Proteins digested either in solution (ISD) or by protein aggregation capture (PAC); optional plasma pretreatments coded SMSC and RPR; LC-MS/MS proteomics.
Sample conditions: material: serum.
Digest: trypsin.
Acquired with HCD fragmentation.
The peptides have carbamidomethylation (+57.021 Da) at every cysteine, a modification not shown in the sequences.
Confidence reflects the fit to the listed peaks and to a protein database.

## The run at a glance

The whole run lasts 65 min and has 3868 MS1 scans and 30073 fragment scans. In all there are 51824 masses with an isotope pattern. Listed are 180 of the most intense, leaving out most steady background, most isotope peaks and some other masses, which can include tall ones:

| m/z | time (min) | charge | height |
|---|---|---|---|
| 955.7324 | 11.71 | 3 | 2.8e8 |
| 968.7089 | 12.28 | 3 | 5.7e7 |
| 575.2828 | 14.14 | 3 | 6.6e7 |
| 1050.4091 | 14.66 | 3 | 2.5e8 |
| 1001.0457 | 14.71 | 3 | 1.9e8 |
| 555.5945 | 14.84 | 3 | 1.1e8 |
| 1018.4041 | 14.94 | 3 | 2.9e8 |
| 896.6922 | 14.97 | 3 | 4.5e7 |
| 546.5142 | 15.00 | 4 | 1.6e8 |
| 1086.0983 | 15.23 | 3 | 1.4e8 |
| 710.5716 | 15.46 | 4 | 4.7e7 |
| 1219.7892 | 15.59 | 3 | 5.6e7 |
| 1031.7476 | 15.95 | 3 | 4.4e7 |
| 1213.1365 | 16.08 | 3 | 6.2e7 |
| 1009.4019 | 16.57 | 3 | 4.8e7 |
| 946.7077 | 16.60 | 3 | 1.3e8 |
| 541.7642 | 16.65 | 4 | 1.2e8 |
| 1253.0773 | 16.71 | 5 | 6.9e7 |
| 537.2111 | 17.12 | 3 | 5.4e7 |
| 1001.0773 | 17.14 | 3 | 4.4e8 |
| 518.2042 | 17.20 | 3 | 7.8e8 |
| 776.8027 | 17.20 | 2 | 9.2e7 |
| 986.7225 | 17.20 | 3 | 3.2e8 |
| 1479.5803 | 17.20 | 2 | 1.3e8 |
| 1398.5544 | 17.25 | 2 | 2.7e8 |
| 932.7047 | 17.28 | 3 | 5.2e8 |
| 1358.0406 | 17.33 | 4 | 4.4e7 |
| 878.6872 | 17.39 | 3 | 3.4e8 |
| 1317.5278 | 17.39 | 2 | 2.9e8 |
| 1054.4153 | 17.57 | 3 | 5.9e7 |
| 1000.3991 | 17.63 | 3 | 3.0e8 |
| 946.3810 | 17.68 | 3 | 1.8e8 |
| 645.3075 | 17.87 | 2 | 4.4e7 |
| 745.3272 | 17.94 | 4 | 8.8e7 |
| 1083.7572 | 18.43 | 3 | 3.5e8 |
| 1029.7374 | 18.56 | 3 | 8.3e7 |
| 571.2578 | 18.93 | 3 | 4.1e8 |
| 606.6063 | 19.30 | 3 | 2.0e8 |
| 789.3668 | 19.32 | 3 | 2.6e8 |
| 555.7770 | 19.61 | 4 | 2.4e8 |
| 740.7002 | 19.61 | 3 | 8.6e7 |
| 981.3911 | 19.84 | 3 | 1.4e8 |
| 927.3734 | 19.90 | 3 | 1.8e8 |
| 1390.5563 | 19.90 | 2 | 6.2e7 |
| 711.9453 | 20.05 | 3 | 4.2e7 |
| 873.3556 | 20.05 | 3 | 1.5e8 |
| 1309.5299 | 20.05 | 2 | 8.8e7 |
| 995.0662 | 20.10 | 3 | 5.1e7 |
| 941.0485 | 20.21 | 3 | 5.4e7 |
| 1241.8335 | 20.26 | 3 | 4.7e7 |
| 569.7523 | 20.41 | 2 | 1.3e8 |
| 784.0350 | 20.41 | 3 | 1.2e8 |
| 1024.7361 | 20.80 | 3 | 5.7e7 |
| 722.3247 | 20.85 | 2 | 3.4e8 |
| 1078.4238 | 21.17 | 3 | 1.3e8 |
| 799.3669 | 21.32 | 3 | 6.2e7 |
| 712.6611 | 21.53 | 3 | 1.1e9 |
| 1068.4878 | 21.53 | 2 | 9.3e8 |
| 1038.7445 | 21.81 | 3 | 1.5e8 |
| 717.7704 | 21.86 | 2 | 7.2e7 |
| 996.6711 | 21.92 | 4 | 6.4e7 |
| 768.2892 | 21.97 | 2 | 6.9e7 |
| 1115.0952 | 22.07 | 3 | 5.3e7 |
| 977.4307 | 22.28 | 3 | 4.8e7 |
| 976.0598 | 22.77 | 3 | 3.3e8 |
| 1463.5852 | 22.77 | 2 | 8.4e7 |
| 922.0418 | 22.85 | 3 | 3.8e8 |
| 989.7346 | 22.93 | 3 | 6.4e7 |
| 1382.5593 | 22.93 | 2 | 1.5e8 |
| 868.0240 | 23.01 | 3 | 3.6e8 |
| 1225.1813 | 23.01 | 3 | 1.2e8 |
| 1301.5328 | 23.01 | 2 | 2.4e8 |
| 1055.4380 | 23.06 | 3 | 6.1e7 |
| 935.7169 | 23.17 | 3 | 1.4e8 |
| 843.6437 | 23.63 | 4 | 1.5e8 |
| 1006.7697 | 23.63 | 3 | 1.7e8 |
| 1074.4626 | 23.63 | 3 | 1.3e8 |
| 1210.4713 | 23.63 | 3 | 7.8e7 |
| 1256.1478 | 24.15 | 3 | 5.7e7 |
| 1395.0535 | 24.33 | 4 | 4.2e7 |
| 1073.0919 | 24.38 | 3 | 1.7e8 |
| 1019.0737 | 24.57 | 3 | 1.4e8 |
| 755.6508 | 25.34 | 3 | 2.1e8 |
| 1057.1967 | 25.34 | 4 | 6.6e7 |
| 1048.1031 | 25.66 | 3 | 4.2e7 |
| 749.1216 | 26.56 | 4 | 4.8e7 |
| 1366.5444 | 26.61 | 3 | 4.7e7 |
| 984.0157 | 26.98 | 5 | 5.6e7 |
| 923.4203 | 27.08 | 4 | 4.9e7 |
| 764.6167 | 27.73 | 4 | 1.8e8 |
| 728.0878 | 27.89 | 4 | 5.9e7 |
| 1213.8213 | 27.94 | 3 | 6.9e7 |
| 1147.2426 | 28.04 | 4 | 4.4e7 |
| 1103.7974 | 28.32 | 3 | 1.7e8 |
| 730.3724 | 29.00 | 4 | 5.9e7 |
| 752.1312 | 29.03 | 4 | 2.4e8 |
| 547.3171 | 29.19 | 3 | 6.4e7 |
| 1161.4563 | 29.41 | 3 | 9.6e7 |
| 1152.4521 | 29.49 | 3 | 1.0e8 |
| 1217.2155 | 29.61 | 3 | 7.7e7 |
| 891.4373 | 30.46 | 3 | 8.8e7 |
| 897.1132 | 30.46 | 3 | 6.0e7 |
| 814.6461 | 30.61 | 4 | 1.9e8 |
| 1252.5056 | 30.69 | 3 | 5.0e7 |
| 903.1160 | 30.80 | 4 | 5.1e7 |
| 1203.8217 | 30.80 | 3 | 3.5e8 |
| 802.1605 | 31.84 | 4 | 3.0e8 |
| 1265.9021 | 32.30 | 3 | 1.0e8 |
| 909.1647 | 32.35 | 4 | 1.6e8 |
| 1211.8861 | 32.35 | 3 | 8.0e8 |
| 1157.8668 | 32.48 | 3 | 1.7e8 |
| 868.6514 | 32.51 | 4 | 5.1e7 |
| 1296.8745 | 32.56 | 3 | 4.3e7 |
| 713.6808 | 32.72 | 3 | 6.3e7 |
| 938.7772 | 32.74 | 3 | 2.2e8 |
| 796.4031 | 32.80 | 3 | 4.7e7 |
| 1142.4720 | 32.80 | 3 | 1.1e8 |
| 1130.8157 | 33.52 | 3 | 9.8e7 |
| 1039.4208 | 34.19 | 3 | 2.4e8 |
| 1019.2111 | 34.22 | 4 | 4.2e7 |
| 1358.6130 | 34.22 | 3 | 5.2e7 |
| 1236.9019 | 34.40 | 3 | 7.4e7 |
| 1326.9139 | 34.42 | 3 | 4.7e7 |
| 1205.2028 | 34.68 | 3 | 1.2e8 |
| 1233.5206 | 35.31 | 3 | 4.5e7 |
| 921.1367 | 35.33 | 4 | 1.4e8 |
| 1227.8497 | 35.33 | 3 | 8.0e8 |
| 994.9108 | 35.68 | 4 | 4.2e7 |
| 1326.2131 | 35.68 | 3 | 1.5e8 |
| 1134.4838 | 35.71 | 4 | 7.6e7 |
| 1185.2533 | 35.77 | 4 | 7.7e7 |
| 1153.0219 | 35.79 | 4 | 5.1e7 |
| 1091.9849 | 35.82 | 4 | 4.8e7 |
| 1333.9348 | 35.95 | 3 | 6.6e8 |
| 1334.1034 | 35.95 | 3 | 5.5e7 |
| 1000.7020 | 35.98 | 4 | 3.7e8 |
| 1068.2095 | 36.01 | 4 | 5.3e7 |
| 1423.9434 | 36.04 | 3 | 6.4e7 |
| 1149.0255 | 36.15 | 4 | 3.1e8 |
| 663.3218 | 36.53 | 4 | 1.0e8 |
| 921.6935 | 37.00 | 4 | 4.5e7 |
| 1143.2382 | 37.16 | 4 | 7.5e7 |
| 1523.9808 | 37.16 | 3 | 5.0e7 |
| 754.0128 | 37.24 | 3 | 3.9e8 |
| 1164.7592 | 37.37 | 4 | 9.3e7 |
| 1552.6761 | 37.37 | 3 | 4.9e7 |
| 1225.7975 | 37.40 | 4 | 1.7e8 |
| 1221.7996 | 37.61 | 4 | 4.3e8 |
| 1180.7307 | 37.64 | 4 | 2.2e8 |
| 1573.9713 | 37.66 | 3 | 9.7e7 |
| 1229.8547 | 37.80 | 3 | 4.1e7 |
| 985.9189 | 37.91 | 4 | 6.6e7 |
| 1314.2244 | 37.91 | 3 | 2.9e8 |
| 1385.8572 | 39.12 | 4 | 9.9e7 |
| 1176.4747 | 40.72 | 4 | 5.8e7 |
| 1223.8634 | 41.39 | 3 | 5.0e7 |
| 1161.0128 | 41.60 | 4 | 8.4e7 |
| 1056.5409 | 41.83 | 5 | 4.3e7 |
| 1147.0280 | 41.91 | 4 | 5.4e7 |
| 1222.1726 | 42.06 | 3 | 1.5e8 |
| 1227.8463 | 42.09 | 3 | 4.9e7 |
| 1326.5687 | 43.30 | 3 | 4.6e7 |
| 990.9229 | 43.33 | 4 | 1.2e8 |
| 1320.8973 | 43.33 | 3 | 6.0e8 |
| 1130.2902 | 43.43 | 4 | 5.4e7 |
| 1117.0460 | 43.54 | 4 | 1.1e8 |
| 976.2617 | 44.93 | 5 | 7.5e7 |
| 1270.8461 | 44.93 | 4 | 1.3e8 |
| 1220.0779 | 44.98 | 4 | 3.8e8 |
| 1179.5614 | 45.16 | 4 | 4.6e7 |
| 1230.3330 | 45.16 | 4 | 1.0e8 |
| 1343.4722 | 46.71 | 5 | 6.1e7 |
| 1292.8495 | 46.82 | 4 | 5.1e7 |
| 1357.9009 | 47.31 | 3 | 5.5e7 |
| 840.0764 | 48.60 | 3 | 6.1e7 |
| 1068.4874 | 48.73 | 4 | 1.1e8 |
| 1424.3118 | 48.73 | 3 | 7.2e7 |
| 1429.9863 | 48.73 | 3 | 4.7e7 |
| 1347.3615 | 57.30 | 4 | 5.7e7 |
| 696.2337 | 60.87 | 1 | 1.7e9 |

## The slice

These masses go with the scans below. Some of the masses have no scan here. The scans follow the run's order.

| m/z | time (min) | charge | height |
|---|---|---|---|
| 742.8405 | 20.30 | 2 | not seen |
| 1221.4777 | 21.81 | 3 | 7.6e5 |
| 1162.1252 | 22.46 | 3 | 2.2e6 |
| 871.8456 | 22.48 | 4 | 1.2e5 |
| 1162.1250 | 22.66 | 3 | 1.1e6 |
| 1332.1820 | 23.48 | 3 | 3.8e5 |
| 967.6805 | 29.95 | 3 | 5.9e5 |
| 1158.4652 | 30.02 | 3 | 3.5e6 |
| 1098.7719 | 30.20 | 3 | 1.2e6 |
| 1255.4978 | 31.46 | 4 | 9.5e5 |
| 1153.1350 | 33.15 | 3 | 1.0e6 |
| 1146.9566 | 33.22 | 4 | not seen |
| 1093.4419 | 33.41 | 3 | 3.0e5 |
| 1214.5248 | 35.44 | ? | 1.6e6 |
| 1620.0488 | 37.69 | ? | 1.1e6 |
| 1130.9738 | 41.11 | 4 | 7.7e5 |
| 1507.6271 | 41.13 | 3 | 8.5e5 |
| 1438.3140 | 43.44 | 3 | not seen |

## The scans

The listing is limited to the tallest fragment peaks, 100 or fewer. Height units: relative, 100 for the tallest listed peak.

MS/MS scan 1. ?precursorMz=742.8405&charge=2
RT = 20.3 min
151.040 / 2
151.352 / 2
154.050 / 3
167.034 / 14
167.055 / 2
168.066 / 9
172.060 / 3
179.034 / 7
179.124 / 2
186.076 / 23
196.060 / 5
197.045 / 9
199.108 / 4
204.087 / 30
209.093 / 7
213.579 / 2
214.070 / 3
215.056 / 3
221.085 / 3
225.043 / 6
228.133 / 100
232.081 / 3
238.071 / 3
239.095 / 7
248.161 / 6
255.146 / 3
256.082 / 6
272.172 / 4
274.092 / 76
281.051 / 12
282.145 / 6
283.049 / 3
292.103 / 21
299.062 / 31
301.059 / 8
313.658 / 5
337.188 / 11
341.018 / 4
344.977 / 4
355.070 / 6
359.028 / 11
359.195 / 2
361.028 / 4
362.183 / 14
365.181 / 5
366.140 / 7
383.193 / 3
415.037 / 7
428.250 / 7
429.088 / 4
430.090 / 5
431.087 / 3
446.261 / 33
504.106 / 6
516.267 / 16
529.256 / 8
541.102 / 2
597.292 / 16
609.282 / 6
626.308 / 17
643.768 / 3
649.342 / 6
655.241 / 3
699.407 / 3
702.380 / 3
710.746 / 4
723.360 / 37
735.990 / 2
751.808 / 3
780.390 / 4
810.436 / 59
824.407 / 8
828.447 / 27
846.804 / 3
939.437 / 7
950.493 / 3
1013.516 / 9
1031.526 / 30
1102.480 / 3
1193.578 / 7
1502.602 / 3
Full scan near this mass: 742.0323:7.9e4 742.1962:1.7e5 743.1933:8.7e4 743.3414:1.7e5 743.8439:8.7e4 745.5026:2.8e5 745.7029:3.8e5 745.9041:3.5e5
Marked peaks: 248.16 y2, 446.26 y4, 699.41 y7, 383.19 b4, 428.25 y4-18, 209.09 b2-18, 365.18 b4-18, 199.11 a2, 168.07 oxonium HexNAc-2H2O, 186.08 oxonium HexNAc-H2O, 204.09 oxonium HexNAc, 274.09 oxonium NeuAc-H2O, 292.10 oxonium NeuAc, 366.14 oxonium HexHexNAc, 516.27 Y1^2, 828.45 Y0, 1031.53 Y1
Suggested sequence: EPGVPTTK with O-linked sugar of composition HexNAc1Hex1NeuAc1 (+656.228 Da) (unlocalised) (fairly high, 90%)

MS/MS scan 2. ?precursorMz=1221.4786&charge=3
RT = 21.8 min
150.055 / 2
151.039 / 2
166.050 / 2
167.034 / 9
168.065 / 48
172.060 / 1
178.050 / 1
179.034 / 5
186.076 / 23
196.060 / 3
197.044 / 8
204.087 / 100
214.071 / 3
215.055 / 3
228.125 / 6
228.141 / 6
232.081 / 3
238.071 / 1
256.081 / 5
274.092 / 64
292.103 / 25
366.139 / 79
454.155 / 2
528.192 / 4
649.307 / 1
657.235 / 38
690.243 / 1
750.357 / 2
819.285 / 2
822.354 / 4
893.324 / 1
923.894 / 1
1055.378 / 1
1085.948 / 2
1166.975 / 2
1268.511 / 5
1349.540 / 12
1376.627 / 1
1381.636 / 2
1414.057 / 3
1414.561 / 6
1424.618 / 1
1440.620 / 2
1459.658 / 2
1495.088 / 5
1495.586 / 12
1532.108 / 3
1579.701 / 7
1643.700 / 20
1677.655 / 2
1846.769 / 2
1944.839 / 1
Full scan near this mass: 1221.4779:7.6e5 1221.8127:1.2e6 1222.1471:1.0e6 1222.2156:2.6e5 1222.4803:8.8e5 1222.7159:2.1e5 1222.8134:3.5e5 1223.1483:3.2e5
Marked peaks: no assignments
Suggested sequence: unidentified

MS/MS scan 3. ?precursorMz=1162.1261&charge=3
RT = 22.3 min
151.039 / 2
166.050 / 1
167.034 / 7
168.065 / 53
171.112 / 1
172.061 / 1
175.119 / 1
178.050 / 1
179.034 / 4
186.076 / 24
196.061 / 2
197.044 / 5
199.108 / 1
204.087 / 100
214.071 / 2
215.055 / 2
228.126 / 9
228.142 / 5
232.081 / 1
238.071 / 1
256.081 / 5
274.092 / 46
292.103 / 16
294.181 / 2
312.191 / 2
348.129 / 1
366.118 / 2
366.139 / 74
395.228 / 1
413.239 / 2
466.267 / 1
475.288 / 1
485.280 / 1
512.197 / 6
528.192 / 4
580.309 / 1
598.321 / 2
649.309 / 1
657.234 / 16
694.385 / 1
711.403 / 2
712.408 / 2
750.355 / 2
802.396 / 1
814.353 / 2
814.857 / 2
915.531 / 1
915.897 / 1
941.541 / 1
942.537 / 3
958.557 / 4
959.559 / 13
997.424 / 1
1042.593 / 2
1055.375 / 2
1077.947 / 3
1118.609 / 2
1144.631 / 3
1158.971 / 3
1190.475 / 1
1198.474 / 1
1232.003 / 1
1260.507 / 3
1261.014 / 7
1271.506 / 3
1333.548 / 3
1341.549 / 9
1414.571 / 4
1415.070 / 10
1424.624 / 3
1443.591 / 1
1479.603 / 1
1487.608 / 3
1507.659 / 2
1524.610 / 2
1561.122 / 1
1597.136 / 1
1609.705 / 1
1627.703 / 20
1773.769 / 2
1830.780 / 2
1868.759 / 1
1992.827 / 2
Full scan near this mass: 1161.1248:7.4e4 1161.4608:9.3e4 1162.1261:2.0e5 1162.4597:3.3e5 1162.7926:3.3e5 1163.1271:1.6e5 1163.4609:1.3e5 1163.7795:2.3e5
Marked peaks: 175.12 y1, 649.31 y5, 750.36 y6, 168.07 oxonium HexNAc-2H2O, 186.08 oxonium HexNAc-H2O, 204.09 oxonium HexNAc, 274.09 oxonium NeuAc-H2O, 292.10 oxonium NeuAc, 366.14 oxonium HexHexNAc, 512.20 oxonium HexHexNAcFuc, 528.19 oxonium Hex2HexNAc, 657.23 oxonium HexHexNAcNeuAc, 814.35 Y1^2, 915.90 Y2^2, 1077.95 Y4^2, 1158.97 Y5^2, 1424.62 Y0, 1627.70 Y1, 1773.77 Y1+Fuc, 1830.78 Y2, 1992.83 Y3, 814.86 Y1^2+i
Suggested sequence: MDGASN(HexNAc4Hex5Fuc1NeuAc1)VTCINSR (fairly high, 90%)

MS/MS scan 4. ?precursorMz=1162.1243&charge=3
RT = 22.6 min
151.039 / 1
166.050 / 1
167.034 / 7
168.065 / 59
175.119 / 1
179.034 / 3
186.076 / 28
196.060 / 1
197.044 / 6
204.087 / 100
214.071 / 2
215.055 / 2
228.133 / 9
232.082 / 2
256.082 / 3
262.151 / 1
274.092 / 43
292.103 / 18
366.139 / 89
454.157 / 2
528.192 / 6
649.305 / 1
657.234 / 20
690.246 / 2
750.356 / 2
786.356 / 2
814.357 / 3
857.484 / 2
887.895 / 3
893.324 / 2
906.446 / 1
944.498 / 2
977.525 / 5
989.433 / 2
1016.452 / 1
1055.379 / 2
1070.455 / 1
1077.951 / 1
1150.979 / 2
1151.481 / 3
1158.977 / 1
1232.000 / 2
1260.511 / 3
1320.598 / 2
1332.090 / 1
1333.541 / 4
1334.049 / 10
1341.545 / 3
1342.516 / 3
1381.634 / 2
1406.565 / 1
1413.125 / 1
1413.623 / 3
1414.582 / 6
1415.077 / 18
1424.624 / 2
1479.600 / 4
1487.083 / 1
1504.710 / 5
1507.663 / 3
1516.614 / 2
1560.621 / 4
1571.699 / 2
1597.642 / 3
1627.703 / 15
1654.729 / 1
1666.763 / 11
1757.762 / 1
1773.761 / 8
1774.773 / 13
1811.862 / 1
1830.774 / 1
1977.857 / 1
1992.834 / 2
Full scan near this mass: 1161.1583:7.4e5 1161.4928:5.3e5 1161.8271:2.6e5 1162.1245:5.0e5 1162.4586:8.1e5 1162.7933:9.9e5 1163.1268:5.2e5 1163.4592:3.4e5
Marked peaks: no assignments
Suggested sequence: unknown

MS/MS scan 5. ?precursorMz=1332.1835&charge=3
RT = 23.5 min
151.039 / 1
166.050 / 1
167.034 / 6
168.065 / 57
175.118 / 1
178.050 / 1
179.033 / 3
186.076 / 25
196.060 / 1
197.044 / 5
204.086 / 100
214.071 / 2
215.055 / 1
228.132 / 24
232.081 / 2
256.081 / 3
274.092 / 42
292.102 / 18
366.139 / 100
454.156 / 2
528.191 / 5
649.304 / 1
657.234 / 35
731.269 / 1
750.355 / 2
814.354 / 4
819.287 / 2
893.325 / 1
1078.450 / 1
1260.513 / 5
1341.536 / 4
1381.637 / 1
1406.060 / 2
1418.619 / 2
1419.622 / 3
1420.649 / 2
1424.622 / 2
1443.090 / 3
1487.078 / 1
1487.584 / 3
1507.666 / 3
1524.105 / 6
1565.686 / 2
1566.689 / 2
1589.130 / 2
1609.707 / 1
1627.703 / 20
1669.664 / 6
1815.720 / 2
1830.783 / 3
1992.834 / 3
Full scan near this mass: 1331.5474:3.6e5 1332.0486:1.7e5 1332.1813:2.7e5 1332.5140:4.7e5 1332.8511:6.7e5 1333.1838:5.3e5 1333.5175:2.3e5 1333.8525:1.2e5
Marked peaks: 175.12 y1, 649.30 y5, 750.36 y6, 168.07 oxonium HexNAc-2H2O, 186.08 oxonium HexNAc-H2O, 204.09 oxonium HexNAc, 274.09 oxonium NeuAc-H2O, 292.10 oxonium NeuAc, 366.14 oxonium HexHexNAc, 528.19 oxonium Hex2HexNAc, 657.23 oxonium HexHexNAcNeuAc, 814.35 Y1^2, 1424.62 Y0, 1627.70 Y1, 1830.78 Y2, 1992.83 Y3, 228.13 int(IN)
Suggested sequence: MDGASN(HexNAc5Hex6NeuAc2)VTCINSR (fairly high, 90%)

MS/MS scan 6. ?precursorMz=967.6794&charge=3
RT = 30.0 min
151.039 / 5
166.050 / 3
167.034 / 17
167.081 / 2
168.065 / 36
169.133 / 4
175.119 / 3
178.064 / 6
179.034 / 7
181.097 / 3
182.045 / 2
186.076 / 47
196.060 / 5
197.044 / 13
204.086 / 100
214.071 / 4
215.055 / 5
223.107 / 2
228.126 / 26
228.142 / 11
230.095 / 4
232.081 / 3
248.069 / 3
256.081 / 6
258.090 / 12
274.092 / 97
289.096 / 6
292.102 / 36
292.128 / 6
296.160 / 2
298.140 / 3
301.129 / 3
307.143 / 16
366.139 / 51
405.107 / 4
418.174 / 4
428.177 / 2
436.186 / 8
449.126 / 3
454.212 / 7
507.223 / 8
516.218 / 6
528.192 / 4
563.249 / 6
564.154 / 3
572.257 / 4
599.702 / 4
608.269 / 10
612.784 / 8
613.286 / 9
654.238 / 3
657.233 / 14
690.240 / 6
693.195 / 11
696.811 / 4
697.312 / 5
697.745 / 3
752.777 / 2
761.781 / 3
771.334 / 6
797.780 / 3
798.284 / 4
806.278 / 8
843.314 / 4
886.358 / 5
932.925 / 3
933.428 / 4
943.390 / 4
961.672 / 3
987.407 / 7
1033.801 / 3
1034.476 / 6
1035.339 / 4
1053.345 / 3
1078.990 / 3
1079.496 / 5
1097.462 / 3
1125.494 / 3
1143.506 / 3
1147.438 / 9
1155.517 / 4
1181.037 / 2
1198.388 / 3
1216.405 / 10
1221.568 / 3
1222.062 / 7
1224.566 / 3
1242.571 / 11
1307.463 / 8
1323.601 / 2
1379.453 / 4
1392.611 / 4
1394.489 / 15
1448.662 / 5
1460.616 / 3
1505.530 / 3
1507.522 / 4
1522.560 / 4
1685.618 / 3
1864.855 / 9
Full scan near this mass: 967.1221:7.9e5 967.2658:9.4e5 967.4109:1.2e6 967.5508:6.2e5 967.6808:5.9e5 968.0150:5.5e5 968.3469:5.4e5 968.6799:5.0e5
Marked peaks: 307.14 y2, 436.19 y3, 507.22 y4, 608.27 y5, 771.33 y6, 886.36 y7, 987.41 y8, 1147.44 y9, 1307.46 y10, 654.24 y10^2, 1394.49 y11, 1522.56 y12, 761.78 y12^2, 1685.62 y13, 843.31 y13^2, 289.10 b2, 449.13 b3, 564.15 b4, 693.20 b5, 806.28 b6, 1053.35 b8, 1216.41 b9, 1507.52 b11, 418.17 y3-18, 1505.53 y12-17, 752.78 y12-18^2, 1035.34 b8-18, 1198.39 b9-18, 961.67 precursor-18^3, 405.11 int(CDE)
Suggested sequence: CQCDELCSYYQSCCTDYTAECK (high, 99%)

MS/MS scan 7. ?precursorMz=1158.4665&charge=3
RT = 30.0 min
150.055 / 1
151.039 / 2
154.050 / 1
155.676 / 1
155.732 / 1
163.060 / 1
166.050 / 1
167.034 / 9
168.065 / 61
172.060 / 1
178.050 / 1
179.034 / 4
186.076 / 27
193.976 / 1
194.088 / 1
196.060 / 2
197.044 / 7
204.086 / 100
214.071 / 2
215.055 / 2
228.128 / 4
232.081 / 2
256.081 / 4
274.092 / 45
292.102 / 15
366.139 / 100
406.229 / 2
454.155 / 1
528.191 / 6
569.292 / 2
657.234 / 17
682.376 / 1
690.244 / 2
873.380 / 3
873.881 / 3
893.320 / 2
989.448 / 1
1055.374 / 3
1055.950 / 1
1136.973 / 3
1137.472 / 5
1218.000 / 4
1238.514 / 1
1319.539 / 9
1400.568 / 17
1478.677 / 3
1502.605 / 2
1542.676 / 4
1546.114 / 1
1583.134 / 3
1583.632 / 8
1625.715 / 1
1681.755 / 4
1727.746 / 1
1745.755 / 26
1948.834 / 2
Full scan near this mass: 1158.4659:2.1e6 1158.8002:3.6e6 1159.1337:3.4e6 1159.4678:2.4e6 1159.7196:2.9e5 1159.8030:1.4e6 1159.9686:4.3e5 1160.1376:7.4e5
Marked peaks: 406.23 y4, 569.29 y5, 682.38 y6, 1137.47 b9, 168.07 oxonium HexNAc-2H2O, 186.08 oxonium HexNAc-H2O, 204.09 oxonium HexNAc, 366.14 oxonium HexHexNAc, 528.19 oxonium Hex2HexNAc, 873.38 Y1^2, 1055.95 Y3^2, 1136.97 Y4^2, 1218.00 Y5^2, 1542.68 Y0, 1745.76 Y1, 1948.83 Y2, 873.88 Y1^2+i
Suggested sequence: YDFNSSM(ox)LYSTAK plus an N-glycan near 1931 Da; its composition is open (fairly high, 90%)

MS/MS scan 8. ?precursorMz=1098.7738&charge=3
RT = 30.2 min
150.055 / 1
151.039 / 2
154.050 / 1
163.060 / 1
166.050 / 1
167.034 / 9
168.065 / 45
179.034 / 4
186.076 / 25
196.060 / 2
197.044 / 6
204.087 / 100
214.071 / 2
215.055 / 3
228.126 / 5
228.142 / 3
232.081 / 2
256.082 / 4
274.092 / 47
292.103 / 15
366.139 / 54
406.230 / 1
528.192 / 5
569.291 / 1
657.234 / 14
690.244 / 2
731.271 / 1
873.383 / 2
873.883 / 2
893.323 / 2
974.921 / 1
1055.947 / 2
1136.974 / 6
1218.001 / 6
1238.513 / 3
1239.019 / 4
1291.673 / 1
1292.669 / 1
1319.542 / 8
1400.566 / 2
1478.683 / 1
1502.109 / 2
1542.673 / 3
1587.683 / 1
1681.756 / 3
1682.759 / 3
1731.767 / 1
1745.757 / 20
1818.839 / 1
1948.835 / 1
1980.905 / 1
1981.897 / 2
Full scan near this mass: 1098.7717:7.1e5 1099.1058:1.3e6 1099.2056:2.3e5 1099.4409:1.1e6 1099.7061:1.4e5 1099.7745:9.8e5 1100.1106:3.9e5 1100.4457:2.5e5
Marked peaks: no assignments
Suggested sequence: none found

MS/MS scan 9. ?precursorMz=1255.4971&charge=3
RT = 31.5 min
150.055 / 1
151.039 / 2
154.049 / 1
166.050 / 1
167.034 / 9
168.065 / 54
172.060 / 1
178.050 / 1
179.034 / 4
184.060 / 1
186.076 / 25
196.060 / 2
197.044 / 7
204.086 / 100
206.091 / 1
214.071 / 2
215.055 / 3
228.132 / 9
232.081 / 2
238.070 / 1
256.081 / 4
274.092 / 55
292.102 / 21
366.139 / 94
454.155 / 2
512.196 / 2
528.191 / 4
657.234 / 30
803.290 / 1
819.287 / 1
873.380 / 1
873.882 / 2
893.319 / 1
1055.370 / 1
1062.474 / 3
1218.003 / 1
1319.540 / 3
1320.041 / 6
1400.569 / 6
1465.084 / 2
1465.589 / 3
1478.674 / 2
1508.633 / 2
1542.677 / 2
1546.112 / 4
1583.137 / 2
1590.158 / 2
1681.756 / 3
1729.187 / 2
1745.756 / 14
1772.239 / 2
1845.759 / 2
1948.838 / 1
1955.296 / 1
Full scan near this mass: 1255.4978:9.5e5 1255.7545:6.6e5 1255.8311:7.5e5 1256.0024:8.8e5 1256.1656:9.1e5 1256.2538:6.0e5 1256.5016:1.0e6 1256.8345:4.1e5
Marked peaks: no assignments
Suggested sequence: unknown

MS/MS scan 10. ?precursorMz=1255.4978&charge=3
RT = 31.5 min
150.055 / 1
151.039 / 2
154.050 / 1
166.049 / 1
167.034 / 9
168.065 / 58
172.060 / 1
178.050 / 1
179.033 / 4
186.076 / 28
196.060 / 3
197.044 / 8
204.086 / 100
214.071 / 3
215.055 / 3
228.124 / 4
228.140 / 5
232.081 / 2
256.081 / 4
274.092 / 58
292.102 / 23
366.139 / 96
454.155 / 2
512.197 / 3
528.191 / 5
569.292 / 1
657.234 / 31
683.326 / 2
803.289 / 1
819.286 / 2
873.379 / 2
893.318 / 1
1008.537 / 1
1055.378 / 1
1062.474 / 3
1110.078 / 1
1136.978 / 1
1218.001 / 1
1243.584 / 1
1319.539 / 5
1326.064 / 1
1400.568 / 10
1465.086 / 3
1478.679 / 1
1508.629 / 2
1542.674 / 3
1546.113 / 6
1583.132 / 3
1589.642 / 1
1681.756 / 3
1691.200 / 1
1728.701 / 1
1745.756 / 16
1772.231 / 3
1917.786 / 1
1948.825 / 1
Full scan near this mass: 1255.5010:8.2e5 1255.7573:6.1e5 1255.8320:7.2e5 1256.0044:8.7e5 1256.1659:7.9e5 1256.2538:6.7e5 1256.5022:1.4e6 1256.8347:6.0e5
Marked peaks: no assignments
Suggested sequence: no confident match

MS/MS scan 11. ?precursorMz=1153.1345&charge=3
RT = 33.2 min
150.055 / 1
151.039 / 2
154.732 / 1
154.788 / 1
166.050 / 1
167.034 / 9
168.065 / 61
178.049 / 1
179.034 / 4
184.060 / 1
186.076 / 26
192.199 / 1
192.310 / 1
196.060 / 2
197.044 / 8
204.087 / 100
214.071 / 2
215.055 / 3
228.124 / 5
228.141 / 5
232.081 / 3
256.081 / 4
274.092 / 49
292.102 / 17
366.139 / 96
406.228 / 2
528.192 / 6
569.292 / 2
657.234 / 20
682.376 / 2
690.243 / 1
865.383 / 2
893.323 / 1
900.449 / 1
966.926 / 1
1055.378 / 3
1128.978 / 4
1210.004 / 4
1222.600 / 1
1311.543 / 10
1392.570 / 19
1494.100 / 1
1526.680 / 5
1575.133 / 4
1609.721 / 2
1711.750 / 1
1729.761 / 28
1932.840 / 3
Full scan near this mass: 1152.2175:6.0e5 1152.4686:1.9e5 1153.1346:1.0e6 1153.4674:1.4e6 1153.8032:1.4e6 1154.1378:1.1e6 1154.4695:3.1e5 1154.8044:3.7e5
Marked peaks: 406.23 y4, 569.29 y5, 682.38 y6, 900.45 y8, 168.07 oxonium HexNAc-2H2O, 186.08 oxonium HexNAc-H2O, 204.09 oxonium HexNAc, 366.14 oxonium HexHexNAc, 528.19 oxonium Hex2HexNAc, 865.38 Y1^2, 966.93 Y2^2, 1128.98 Y4^2, 1210.00 Y5^2, 1526.68 Y0, 1729.76 Y1, 1932.84 Y2
Suggested sequence: YDFNSSMLYSTAK carrying about 1931 Da of N-glycan of unsettled composition (fairly high, 90%)

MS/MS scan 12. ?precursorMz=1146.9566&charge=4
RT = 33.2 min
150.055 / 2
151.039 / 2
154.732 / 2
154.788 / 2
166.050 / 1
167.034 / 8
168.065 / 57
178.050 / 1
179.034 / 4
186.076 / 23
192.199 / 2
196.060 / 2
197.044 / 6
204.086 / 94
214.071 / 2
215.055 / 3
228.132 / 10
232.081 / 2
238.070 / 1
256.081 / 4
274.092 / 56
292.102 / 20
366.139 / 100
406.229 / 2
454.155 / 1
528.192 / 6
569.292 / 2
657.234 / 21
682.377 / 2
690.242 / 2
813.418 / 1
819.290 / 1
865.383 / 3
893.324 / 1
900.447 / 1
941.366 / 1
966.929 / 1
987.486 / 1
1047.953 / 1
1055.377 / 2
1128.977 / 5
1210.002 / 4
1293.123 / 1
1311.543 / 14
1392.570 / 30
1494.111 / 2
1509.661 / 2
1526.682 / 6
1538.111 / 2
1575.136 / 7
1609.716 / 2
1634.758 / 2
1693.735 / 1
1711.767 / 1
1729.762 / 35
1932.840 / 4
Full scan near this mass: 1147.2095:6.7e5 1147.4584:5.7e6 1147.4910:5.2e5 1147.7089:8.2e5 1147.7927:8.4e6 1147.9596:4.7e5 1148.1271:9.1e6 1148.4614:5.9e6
Marked peaks: no assignments
Suggested sequence: unassigned

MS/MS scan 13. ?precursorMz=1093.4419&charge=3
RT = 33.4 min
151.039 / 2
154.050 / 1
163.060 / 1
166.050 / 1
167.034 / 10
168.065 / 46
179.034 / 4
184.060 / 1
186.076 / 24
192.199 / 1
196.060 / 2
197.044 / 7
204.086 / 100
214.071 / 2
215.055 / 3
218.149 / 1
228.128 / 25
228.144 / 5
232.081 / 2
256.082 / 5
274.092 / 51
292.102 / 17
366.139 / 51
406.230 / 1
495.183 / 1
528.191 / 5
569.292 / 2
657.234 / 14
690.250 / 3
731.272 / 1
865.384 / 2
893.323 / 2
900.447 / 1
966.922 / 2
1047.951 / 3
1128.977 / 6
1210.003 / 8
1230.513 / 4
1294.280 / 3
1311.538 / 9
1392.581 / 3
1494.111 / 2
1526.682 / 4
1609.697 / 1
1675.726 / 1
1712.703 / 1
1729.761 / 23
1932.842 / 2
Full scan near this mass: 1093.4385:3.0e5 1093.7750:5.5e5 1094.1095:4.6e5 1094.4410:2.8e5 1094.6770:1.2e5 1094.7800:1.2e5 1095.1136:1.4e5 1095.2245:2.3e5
Marked peaks: 218.15 y2, 406.23 y4, 569.29 y5, 900.45 y8, 168.07 oxonium HexNAc-2H2O, 186.08 oxonium HexNAc-H2O, 204.09 oxonium HexNAc, 274.09 oxonium NeuAc-H2O, 292.10 oxonium NeuAc, 366.14 oxonium HexHexNAc, 528.19 oxonium Hex2HexNAc, 657.23 oxonium HexHexNAcNeuAc, 865.38 Y1^2, 966.92 Y2^2, 1047.95 Y3^2, 1128.98 Y4^2, 1210.00 Y5^2, 1526.68 Y0, 1729.76 Y1, 1932.84 Y2
Suggested sequence: YDFN(HexNAc4Hex4NeuAc1)SSMLYSTAK (fairly high, 90%)

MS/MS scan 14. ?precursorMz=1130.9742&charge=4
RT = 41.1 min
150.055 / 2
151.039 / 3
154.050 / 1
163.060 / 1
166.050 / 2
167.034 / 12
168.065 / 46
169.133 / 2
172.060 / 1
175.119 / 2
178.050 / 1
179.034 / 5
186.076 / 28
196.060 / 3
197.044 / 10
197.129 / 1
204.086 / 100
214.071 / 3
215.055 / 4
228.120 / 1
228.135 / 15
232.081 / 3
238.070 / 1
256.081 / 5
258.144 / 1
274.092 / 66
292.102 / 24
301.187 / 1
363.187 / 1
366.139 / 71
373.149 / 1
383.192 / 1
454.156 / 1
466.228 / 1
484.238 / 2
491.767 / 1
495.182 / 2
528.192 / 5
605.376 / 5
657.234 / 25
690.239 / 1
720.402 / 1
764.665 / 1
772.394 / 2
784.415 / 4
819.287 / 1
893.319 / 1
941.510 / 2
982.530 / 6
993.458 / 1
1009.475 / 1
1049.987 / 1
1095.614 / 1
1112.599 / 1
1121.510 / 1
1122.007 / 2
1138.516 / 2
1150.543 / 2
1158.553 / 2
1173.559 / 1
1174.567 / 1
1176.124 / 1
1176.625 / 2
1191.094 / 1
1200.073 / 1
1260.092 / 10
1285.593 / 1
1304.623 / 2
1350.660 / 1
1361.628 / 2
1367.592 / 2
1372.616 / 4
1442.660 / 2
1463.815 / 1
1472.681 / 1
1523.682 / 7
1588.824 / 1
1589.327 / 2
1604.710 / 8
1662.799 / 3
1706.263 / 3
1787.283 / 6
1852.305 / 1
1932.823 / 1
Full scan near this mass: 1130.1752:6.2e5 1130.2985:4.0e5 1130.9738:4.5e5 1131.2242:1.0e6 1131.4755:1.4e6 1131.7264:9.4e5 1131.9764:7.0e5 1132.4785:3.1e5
Marked peaks: 175.12 y1, 605.38 y5, 720.40 y6, 1009.48 y8, 1138.52 y9, 1285.59 y10, 1372.62 y11, 258.14 b3, 168.07 oxonium HexNAc-2H2O, 186.08 oxonium HexNAc-H2O, 204.09 oxonium HexNAc, 274.09 oxonium NeuAc-H2O, 292.10 oxonium NeuAc, 366.14 oxonium HexHexNAc, 528.19 oxonium Hex2HexNAc, 657.23 oxonium HexHexNAcNeuAc, 1158.55 Y0^2, 1260.09 Y1^2, 1361.63 Y2^2, 1442.66 Y3^2, 1523.68 Y4^2, 1604.71 Y5^2, 169.13 int(PV-28), 197.13 int(PV)
Suggested sequence: LGSYPVGGN(HexNAc4Hex5NeuAc2)VSFECEDGFILR (fairly high, 90%)

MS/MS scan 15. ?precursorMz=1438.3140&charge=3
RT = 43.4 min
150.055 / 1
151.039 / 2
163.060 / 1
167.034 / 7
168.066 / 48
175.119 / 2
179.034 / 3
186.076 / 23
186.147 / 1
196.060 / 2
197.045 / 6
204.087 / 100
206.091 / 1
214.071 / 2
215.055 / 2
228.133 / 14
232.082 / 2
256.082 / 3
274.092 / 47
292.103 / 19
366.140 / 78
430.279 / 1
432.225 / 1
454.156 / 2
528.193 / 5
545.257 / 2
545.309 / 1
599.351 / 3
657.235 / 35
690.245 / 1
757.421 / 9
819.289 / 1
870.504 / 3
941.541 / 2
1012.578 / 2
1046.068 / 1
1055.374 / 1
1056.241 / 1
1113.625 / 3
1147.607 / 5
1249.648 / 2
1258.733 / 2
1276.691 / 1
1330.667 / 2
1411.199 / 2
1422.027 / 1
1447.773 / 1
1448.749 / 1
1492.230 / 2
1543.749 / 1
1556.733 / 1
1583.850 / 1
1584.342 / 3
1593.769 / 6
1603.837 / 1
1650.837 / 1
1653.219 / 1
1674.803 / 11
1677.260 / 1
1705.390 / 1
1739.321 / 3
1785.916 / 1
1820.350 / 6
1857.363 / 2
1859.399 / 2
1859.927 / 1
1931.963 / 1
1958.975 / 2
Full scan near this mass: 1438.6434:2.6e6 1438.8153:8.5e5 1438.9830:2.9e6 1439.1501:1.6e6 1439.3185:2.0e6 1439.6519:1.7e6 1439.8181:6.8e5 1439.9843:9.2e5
Marked peaks: 175.12 y1, 430.28 y4, 757.42 y7, 870.50 y8, 941.54 y9, 1012.58 y10, 1113.63 y11, 1276.69 y12, 432.23 b5, 545.31 b6, 1785.92 b19-18, 168.07 oxonium HexNAc-2H2O, 186.08 oxonium HexNAc-H2O, 204.09 oxonium HexNAc, 274.09 oxonium NeuAc-H2O, 292.10 oxonium NeuAc, 366.14 oxonium HexHexNAc, 528.19 oxonium Hex2HexNAc, 657.24 oxonium HexHexNAcNeuAc, 1046.07 Y0^2, 1147.61 Y1^2, 1411.20 Y4^2, 1492.23 Y5^2, 228.13 int(GVA)
Suggested sequence: GFGVAIVGNYTAALPTEAALR with an N-glycan of about 2222 Da, composition not settled (fairly high, 90%)

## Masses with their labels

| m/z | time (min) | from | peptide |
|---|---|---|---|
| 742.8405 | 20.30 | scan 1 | EPGVPTTK, carrying O-linked sugar of composition HexNAc1Hex1NeuAc1 (+656.228 Da) at an undetermined site |
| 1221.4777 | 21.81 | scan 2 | unlabelled |
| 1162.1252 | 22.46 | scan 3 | MDGASN(HexNAc4Hex5Fuc1NeuAc1)VTCINSR |
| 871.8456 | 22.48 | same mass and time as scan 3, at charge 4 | MDGASN(HexNAc4Hex5Fuc1NeuAc1)VTCINSR |
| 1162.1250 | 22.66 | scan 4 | unlabelled |
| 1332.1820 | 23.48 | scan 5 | MDGASN(HexNAc5Hex6NeuAc2)VTCINSR |
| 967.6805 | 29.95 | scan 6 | CQCDELCSYYQSCCTDYTAECK |
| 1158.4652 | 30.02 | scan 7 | YDFNSSM(ox)LYSTAK carrying about 1931 Da of N-glycan of unsettled composition |
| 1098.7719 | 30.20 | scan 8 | unlabelled |
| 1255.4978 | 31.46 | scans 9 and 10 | unlabelled |
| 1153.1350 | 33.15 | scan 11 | YDFNSSMLYSTAK plus an N-glycan near 1931 Da; its composition is open |
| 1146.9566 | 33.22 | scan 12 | unlabelled |
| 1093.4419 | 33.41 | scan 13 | YDFN(HexNAc4Hex4NeuAc1)SSMLYSTAK |
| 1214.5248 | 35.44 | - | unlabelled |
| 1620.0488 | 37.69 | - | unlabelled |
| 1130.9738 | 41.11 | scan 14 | LGSYPVGGN(HexNAc4Hex5NeuAc2)VSFECEDGFILR |
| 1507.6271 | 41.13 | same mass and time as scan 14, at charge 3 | LGSYPVGGN(HexNAc4Hex5NeuAc2)VSFECEDGFILR |
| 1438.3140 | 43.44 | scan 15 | GFGVAIVGNYTAALPTEAALR plus an N-glycan near 2222 Da; its composition is open |